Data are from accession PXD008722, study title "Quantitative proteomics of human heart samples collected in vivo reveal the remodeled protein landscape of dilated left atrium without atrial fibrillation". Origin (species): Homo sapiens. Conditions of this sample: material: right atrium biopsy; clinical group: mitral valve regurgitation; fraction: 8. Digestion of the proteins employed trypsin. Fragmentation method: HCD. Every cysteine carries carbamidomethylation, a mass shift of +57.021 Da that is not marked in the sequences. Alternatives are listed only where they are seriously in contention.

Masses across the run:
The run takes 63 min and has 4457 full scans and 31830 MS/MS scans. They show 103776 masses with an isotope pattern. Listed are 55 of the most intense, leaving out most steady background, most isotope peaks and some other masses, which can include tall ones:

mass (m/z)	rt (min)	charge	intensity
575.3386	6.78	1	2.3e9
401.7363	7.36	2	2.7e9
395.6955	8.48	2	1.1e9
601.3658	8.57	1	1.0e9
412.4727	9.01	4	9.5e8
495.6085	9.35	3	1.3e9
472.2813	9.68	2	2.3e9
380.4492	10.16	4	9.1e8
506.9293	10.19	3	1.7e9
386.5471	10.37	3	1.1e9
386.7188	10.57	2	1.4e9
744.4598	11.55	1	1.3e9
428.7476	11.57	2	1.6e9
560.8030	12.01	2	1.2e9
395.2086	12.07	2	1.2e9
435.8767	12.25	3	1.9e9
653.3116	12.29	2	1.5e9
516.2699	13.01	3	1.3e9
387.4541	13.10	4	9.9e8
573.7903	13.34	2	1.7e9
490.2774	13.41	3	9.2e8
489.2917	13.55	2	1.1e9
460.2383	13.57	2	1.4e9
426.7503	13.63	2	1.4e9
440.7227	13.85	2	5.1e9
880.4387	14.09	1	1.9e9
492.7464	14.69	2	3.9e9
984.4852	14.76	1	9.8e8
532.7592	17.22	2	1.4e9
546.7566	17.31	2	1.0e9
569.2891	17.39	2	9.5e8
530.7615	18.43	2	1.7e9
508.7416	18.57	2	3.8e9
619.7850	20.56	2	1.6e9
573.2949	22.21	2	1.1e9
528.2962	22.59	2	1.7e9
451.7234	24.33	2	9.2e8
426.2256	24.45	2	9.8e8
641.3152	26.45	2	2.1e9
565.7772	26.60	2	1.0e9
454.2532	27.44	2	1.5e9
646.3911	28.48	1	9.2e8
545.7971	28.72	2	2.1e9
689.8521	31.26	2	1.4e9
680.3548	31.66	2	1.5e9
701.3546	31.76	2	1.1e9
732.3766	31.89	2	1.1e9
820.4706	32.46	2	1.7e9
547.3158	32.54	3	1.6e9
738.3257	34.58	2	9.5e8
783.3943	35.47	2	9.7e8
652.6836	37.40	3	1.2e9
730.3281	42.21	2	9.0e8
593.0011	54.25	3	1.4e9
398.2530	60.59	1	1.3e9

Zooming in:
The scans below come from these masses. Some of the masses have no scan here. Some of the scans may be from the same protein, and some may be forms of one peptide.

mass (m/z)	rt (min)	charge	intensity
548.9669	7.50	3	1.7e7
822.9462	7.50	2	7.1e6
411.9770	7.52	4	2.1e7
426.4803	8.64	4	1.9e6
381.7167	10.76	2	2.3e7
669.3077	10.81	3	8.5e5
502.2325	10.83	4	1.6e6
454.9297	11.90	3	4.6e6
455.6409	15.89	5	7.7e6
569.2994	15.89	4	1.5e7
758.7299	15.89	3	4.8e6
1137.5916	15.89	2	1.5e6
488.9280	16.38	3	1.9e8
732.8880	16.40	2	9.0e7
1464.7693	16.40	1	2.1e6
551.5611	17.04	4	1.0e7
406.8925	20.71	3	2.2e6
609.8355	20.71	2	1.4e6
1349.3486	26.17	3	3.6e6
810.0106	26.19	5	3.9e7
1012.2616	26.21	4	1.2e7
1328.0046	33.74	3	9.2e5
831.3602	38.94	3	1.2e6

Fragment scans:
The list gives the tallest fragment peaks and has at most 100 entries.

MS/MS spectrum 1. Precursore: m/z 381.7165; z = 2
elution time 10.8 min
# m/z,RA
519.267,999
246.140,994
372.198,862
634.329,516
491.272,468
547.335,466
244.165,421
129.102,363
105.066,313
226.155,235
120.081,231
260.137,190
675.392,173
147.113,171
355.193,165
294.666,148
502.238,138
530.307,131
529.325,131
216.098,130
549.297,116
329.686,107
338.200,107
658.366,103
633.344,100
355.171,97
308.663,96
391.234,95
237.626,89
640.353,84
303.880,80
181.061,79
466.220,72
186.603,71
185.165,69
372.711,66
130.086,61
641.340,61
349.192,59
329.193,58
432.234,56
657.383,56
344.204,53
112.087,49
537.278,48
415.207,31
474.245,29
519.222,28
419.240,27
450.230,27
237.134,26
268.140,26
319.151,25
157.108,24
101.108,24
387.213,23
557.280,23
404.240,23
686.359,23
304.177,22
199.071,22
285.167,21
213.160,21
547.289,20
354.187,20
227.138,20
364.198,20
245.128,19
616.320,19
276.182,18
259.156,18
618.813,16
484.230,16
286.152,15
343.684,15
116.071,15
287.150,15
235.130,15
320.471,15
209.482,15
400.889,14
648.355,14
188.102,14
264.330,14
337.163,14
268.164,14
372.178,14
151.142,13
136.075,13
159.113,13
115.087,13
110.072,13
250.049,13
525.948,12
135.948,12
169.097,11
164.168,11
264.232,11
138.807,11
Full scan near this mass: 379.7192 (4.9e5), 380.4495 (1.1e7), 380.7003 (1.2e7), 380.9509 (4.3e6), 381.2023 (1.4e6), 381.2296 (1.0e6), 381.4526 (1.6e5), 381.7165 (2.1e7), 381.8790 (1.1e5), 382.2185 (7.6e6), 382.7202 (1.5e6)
Top hit: no reliable match

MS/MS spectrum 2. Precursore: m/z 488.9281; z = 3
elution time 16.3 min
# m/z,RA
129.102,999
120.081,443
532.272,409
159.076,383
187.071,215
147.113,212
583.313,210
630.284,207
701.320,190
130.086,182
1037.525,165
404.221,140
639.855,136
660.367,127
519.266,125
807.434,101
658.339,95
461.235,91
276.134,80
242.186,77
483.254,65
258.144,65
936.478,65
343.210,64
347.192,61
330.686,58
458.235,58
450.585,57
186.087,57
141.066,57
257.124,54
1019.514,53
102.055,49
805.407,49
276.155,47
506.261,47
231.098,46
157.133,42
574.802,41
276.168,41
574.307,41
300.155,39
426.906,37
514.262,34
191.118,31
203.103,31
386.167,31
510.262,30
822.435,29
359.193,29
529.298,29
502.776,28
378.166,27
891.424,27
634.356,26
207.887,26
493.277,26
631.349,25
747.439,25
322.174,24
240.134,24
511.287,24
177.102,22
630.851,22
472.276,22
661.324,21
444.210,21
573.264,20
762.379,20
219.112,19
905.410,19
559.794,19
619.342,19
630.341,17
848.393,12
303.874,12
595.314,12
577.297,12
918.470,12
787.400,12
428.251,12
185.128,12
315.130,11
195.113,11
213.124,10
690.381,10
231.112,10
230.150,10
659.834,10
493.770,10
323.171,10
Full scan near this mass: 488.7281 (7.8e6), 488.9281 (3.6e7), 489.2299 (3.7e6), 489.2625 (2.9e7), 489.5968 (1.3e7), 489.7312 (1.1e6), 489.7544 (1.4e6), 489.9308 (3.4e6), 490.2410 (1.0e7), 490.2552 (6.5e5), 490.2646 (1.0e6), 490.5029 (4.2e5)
Top hit: DALKTEFKANAEK - 0.99
Matched peaks: y1 147.113; y2 276.155; y3 347.192; y4 461.235; y5 532.272; y6 660.367; y6(2+) 330.686; y7 807.434; y7(2+) 404.221; y8 936.478; y9 1037.525; y9(2+) 519.266; y10(2+) 583.313; y11(2+) 639.855; y11(3+) 426.906; y12(3+) 450.585; b2 187.071; b3 300.155; b4 428.251; b5 529.298; b6 658.339; b7 805.407; b9(2+) 502.776; b10(2+) 559.794; b11(2+) 595.314; b12(2+) 659.834; y1-H2O 129.102; y1-NH3 130.086; y2-H2O 258.144; y4-NH3 444.210; y5-H2O 514.262; y6-NH3(2+) 322.174; y8-H2O 918.470; y9-H2O 1019.514; y9-H2O(2+) 510.262; y10-H2O(2+) 574.307; y10-NH3(2+) 574.802; y11-H2O(2+) 630.851; b5-H2O 511.287; b7-H2O 787.400; b9-H2O(2+) 493.770; a2 159.076; a6 630.341; precursor-NH3(3+) 483.254; internal-AL-CO 157.133; internal-AL 185.128; internal-AN 186.087; internal-TE-CO 203.103; internal-KT 230.150; internal-TE 231.098; internal-LK 242.186; internal-ANA 257.124; internal-FK 276.168; internal-NAE 315.130; internal-KTE 359.193; internal-TEF 378.166; internal-ANAE 386.167; internal-LKTE 472.276; internal-KTEF 506.261; immonium E 102.055; immonium F 120.081; y11-H2O(2+) iso1 631.349

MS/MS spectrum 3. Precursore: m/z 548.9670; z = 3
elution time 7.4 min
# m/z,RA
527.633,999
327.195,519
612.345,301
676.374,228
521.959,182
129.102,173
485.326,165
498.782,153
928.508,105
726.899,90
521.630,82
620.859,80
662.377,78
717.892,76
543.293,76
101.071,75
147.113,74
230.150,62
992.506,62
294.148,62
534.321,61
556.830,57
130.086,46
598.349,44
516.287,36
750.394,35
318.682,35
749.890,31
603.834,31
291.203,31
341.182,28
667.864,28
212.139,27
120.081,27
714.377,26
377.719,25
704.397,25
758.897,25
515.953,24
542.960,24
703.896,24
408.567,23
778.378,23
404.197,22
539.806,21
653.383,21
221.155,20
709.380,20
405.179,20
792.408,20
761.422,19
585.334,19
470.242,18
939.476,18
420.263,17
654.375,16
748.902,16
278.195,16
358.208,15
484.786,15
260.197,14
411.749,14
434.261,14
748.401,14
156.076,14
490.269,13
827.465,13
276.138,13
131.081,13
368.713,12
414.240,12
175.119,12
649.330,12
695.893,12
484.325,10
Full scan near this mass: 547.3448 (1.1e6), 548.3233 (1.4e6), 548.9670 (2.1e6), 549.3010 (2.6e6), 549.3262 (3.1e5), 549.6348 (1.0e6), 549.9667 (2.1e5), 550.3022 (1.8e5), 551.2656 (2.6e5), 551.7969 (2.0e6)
Top hit: RRKPDTIEVQQM(ox)K - 0.99
Matched peaks: y1 147.113; y2 294.148; y5 649.330; y6 778.378; y8 992.506; b3(2+) 221.155; b5 653.383; b5(2+) 327.195; b6(2+) 377.719; b7(2+) 434.261; b8(2+) 498.782; b10(2+) 612.345; b11(2+) 676.374; b12(2+) 749.890; y1-H2O 129.102; y1-NH3 130.086; y2-CH4SO 230.150; y2-H2O 276.138; y3-CH4SO 358.208; y3-H2O 404.197; y3-NH3 405.179; y5-CH4SO 585.334; y6-CH4SO 714.377; y7-CH4SO 827.465; y8-CH4SO 928.508; b5-NH3(2+) 318.682; b6-H2O(2+) 368.713; b8-NH3(2+) 490.269; b9-NH3(2+) 539.806; b10-NH3(2+) 603.834; b11-NH3(2+) 667.864; precursor-CH4SO(3+) 527.633; precursor-H2O(3+) 542.960; precursor-NH3(3+) 543.293; internal-KPD 341.182; immonium Q 101.071; b12(2+) iso1 750.394

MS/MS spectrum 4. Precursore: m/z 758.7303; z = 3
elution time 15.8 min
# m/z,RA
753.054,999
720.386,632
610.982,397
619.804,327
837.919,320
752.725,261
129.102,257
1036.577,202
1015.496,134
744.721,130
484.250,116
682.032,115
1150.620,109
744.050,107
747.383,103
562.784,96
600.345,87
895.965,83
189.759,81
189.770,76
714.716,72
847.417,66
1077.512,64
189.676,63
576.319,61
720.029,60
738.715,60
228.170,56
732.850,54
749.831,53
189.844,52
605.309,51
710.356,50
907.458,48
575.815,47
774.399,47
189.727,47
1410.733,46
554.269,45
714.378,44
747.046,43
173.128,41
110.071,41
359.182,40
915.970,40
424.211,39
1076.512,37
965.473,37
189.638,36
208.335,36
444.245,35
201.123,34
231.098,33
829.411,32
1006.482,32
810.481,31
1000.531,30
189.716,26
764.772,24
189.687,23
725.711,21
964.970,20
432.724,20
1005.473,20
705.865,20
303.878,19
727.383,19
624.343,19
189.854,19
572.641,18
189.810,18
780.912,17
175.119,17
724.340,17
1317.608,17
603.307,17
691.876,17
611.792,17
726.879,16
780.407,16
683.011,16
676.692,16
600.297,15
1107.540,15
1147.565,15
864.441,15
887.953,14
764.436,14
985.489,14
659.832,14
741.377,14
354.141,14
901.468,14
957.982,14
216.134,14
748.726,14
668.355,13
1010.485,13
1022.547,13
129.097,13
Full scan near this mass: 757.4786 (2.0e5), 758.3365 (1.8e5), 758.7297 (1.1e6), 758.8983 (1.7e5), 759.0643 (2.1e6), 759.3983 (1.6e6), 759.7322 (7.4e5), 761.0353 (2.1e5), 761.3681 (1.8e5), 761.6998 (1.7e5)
Top hit: VKTDRPLPENPYHSRPRPD - 0.98
Matched peaks: y2 231.098; y4 484.250; y6 727.383; y7 864.441; y7(2+) 432.724; y9(2+) 562.784; y10(2+) 619.804; y12(2+) 732.850; y14(2+) 837.919; y15(2+) 915.970; y17(3+) 683.011; b2 228.170; b4 444.245; b5 600.345; b7 810.481; b9 1036.577; b10 1150.620; b10(2+) 575.815; b11(2+) 624.343; b12 1410.733; b12(2+) 705.865; b13(2+) 774.399; b15(2+) 895.965; b17(2+) 1022.547; y6-NH3 710.356; y7-NH3 847.417; y7-NH3(2+) 424.211; y8-NH3 1010.485; y9-NH3 1107.540; y9-NH3(2+) 554.269; y12-NH3(2+) 724.340; y14-NH3(2+) 829.411; y15-NH3(2+) 907.458; y16-NH3(2+) 964.970; y17-NH3(2+) 1015.496; precursor-H2O(3+) 752.725; precursor-NH3(3+) 753.054; immonium H 110.071; b10(2+) iso1 576.319; y16-NH3(2+) iso1 965.473

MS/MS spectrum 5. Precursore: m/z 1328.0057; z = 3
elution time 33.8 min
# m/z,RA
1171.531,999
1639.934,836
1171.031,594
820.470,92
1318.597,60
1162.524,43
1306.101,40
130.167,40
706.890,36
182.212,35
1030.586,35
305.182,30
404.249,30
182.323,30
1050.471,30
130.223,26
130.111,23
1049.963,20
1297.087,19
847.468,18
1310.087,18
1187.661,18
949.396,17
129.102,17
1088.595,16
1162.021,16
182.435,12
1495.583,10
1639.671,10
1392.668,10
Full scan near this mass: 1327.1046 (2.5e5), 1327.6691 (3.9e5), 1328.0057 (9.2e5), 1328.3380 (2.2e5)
Top hit: not identified

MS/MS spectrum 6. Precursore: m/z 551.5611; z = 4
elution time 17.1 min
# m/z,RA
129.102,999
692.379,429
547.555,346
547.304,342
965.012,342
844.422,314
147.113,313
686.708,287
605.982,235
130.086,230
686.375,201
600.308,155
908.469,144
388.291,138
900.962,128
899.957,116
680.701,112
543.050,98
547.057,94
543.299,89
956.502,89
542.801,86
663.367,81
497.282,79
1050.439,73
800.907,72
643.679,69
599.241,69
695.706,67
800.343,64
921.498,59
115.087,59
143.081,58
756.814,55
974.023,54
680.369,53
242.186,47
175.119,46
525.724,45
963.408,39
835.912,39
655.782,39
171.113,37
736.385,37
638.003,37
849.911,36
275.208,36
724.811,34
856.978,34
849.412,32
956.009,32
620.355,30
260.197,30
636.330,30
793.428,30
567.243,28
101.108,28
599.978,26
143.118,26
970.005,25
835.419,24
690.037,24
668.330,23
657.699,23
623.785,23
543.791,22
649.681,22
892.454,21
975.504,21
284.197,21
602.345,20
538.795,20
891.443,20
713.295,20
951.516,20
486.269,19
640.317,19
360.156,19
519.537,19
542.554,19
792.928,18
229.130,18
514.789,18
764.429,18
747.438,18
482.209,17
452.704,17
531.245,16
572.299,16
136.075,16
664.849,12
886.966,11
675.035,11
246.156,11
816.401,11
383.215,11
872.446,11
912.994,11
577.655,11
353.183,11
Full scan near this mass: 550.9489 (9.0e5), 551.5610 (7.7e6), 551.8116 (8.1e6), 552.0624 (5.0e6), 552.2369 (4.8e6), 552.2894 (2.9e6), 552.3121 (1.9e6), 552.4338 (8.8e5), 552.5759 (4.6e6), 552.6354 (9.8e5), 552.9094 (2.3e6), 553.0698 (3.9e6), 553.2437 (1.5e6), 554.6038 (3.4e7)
Top hit: none found

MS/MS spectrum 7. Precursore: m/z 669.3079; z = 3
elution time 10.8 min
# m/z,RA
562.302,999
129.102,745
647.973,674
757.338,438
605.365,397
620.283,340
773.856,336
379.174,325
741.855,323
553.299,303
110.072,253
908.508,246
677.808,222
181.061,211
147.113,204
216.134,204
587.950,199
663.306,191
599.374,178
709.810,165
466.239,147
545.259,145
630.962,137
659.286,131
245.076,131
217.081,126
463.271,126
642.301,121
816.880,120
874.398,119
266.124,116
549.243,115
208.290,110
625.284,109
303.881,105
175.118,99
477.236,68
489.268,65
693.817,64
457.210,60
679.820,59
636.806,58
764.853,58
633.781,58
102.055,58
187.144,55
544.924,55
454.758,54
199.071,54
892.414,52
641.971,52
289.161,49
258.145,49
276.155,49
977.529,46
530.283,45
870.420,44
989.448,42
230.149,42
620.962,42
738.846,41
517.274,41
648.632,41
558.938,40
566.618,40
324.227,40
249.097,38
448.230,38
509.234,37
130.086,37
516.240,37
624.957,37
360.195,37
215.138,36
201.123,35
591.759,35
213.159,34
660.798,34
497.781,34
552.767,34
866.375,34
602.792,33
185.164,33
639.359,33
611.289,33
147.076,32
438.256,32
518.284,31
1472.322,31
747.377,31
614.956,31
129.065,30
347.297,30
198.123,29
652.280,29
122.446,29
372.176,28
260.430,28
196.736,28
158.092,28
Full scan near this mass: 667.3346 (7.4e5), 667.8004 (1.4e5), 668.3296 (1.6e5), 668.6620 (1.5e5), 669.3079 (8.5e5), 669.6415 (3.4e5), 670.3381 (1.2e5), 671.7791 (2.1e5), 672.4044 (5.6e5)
Top hit: DESKKTANDM(ox)IHAENMR - 0.99
Matched peaks: y1 175.118; y4 549.243; y5 620.283; y6 757.338; y6(2+) 379.174; y7 870.420; y8(2+) 509.234; y11(2+) 659.286; y12(2+) 709.810; y13(2+) 773.856; y14(3+) 558.938; y15(3+) 587.950; y16(3+) 630.962; b2 245.076; b9 989.448; b11(2+) 625.284; b12(2+) 693.817; y1-NH3 158.092; y8-CH4SO(2+) 477.236; y12-CH4SO(2+) 677.808; y13-CH4SO(2+) 741.855; y13-H2O(2+) 764.853; a2 217.081; precursor-CH4SO(3+) 647.973; precursor-H2O(3+) 663.306; immonium E 102.055; immonium H 110.072

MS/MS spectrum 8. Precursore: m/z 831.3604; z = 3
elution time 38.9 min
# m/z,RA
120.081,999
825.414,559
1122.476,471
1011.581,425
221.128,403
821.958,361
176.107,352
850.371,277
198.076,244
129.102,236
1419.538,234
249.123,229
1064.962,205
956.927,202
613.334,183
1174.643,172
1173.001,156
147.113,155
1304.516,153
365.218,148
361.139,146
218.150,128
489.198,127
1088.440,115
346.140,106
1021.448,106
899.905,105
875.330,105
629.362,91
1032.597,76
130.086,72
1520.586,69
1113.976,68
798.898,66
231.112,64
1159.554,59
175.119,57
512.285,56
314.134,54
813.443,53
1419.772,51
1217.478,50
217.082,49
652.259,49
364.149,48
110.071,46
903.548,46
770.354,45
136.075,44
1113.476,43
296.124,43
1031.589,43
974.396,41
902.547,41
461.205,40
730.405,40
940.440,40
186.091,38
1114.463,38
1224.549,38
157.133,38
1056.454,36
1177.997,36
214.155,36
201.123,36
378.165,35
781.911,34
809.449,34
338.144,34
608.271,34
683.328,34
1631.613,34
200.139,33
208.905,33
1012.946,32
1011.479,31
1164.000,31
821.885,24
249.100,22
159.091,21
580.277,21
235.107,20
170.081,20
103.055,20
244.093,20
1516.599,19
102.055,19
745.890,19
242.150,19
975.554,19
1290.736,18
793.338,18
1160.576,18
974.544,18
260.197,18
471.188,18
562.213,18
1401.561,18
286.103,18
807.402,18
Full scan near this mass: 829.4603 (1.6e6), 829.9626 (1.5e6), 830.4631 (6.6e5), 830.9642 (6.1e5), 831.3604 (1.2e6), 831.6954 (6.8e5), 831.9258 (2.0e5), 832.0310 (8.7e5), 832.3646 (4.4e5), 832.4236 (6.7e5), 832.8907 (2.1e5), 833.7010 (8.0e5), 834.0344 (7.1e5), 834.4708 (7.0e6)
Top hit: FTDSENVCQERDADPDTFFAK - 0.99
Matched peaks: y1 147.113; y2 218.150; y3 365.218; y4 512.285; y5 613.334; y7 825.414; y8 940.440; y9 1011.479; y13(2+) 770.354; y14(2+) 850.371; y15(2+) 899.905; y16(2+) 956.927; y17(2+) 1021.448; y18(2+) 1064.962; y19(2+) 1122.476; y20(2+) 1173.001; b2 249.123; b3 364.149; b7 793.338; y1-H2O 129.102; y1-NH3 130.086; y2-H2O 200.139; y2-NH3 201.123; y7-H2O 807.402; y18-NH3(2+) 1056.454; y19-H2O(2+) 1113.476; y20-H2O(2+) 1164.000; b2-H2O 231.112; b3-H2O 346.140; b5-H2O 562.213; a2 221.128; internal-TD 217.082; internal-EN 244.093; internal-PDT-H2O 296.124; internal-PDT 314.134; internal-PDTF 461.205; internal-PDTFF 608.271; immonium E 102.055; immonium F 120.081; y19-H2O(2+) iso1 1113.976

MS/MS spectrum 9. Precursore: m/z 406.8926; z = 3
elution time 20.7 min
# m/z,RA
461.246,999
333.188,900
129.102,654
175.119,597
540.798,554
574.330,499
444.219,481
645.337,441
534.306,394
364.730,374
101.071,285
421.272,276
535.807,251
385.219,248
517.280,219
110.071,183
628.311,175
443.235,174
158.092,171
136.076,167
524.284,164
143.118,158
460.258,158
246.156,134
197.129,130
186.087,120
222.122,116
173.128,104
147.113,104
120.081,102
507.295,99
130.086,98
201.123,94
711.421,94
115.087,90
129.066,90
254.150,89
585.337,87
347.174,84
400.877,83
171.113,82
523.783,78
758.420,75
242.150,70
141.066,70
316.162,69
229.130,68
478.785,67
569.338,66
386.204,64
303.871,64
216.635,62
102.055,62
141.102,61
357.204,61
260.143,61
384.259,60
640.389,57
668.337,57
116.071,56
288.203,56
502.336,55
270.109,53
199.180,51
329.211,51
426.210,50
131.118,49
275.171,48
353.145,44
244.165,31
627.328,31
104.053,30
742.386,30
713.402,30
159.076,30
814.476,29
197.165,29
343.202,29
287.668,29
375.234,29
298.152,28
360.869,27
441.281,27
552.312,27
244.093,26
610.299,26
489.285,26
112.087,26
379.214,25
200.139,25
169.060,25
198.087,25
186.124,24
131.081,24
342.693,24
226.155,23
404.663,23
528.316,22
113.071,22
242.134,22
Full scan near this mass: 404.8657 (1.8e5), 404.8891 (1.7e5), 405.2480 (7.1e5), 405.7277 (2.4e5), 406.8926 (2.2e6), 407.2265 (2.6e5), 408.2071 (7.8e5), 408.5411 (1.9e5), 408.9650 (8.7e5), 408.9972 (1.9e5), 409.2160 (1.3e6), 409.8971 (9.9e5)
Top hit: KMSLGQLQSAR - 0.99
Matched peaks: y1 175.119; y2 246.156; y3 333.188; y4 461.246; y5 574.330; y5(2+) 287.668; b2 260.143; b3 347.174; b4 460.258; b5 517.280; b6 645.337; b7 758.420; y1-NH3 158.092; y2-NH3 229.130; y3-NH3 316.162; y4-NH3 444.219; y6-H2O(2+) 342.693; y7-NH3 742.386; b2-H2O 242.134; b4-NH3 443.235; b4-NH3(2+) 222.122; b6-H2O 627.328; b6-NH3 628.311; a5 489.285; internal-SA-CO 131.081; internal-SA-H2O 141.066; internal-LG-CO 143.118; internal-SA 159.076; internal-LG 171.113; internal-SL-CO 173.128; internal-GQ 186.087; internal-SL 201.123; internal-QL 242.150; internal-SLGQ 386.204; immonium Q 101.071; immonium M 104.053; immonium R-NH3 112.087

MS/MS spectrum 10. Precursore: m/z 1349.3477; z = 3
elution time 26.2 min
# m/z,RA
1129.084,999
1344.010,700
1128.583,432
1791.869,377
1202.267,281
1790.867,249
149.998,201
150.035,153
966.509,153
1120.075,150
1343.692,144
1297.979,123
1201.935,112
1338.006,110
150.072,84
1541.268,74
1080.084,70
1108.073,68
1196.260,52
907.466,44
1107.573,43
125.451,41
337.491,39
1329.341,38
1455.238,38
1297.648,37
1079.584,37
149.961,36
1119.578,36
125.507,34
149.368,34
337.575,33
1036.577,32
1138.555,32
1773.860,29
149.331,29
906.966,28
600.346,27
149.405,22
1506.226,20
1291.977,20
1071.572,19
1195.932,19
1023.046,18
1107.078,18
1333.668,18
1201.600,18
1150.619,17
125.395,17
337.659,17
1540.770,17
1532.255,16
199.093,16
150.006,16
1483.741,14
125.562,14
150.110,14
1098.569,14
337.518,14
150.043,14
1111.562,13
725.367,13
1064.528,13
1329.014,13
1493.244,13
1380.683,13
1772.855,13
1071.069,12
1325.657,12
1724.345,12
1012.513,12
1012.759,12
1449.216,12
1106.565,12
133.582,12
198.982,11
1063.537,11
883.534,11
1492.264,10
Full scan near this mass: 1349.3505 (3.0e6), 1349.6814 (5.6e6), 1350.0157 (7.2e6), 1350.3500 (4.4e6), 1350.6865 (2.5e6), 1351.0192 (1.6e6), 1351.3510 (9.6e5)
Compared with scan 4, the neutral mass is about 1771.85 Da heavier. Recurring here: that scan's b5, b9 and b10.
Top hit: VKTDRPLPENPYHSRPRPDPSPEIEGDLQPATHGSR - 0.90
Matched peaks: y7 725.367; y9 966.509; y11 1138.555; y13 1380.683; y17 1790.867; b5 600.346; b9 1036.577; b10 1150.619; b18(2+) 1071.069; b19(2+) 1128.583; b23(2+) 1333.668; b27(2+) 1540.770; y17-H2O 1772.855; b19-H2O(2+) 1119.578; b19-NH3(2+) 1120.075; b27-NH3(2+) 1532.255; b18(2+) iso1 1071.572; b19(2+) iso1 1129.084; y17 iso1 1791.869

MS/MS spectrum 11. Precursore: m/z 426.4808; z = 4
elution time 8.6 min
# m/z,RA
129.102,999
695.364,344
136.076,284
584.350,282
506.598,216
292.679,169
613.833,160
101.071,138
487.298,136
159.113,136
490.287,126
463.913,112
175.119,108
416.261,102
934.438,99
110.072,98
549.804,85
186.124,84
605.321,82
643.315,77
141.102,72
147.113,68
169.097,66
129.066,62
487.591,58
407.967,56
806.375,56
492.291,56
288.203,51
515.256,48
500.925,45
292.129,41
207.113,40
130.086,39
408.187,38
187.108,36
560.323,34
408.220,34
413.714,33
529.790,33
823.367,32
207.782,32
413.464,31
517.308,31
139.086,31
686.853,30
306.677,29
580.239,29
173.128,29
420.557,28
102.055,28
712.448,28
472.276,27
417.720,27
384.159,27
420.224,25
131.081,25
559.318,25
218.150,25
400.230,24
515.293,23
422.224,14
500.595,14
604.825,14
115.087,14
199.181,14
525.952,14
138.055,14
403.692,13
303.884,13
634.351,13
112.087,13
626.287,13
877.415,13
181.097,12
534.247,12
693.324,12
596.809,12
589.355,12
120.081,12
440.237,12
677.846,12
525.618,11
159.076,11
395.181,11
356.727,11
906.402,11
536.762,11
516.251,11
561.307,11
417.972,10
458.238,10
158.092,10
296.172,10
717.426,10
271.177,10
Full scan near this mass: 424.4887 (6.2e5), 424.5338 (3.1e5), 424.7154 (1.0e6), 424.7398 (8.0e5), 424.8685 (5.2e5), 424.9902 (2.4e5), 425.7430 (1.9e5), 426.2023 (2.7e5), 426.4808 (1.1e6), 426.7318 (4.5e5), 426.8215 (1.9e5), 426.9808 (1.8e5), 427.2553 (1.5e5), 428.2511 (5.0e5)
Top hit: GKGAYQDRDKPAQIR - 0.99
Matched peaks: y1 175.119; y2 288.203; y3 416.261; y4 487.298; y5 584.350; y5(2+) 292.679; y6 712.448; y6(2+) 356.727; y8(2+) 492.291; y9(2+) 549.804; y10(2+) 613.833; y11(2+) 695.364; y11(3+) 463.913; y12(3+) 487.591; y13(3+) 506.598; b2 186.124; y1-NH3 158.092; y2-NH3 271.177; y10-H2O(2+) 604.825; y10-NH3(2+) 605.321; y11-NH3(2+) 686.853; b2-NH3 169.097; b4-H2O 296.172; precursor-NH3(4+) 422.224; internal-GA 129.066; internal-YQ 292.129; internal-RDK 400.230; internal-KGAY 420.224; internal-DRDK 515.256; immonium Q 101.071; immonium R-NH3 112.087; immonium Y 136.076

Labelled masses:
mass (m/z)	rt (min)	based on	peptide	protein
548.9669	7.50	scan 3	RRKPDTIEVQQM(ox)K	MSN (or a close relative)
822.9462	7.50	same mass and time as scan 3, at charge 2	RRKPDTIEVQQM(ox)K	MSN (or a close relative)
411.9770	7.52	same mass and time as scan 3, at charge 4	RRKPDTIEVQQM(ox)K	MSN (or a close relative)
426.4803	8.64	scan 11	GKGAYQDRDKPAQIR	CCT4
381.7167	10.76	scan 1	unknown	-
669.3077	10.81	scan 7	DESKKTANDM(ox)IHAENMR	MSN
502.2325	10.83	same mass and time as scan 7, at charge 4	DESKKTANDM(ox)IHAENMR	MSN
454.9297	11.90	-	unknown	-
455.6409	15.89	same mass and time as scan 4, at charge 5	VKTDRPLPENPYHSRPRPD	NDUFA8
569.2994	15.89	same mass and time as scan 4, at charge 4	VKTDRPLPENPYHSRPRPD	NDUFA8
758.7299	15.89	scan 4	VKTDRPLPENPYHSRPRPD	NDUFA8
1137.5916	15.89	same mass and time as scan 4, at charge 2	VKTDRPLPENPYHSRPRPD	NDUFA8
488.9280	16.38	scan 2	DALKTEFKANAEK	ATP5F1E
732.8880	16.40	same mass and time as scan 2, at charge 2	DALKTEFKANAEK	ATP5F1E
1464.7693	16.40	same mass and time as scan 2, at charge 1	DALKTEFKANAEK	ATP5F1E
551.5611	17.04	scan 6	unknown	-
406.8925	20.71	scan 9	KMSLGQLQSAR	LMCD1
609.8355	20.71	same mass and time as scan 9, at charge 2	KMSLGQLQSAR	LMCD1
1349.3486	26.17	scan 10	VKTDRPLPENPYHSRPRPDPSPEIEGDLQPATHGSR	NDUFA8
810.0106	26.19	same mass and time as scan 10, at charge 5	VKTDRPLPENPYHSRPRPDPSPEIEGDLQPATHGSR	NDUFA8
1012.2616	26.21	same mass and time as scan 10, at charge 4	VKTDRPLPENPYHSRPRPDPSPEIEGDLQPATHGSR	NDUFA8
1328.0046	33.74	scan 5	unknown	-
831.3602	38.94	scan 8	FTDSENVCQERDADPDTFFAK	AFM

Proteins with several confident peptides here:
- Scans 3 and 7: 2 peptides of Moesin (MSN, P26038). These scans cover residues 294-306 and 534-550 of its 577 residues. 1 of the peptides could also come from a close relative.
- Scans 4 and 10: 2 peptides of NADH dehydrogenase [ubiquinone] 1 alpha subcomplex subunit 8 (NDUFA8, P51970). These scans cover residues 131-166 of its 172 residues.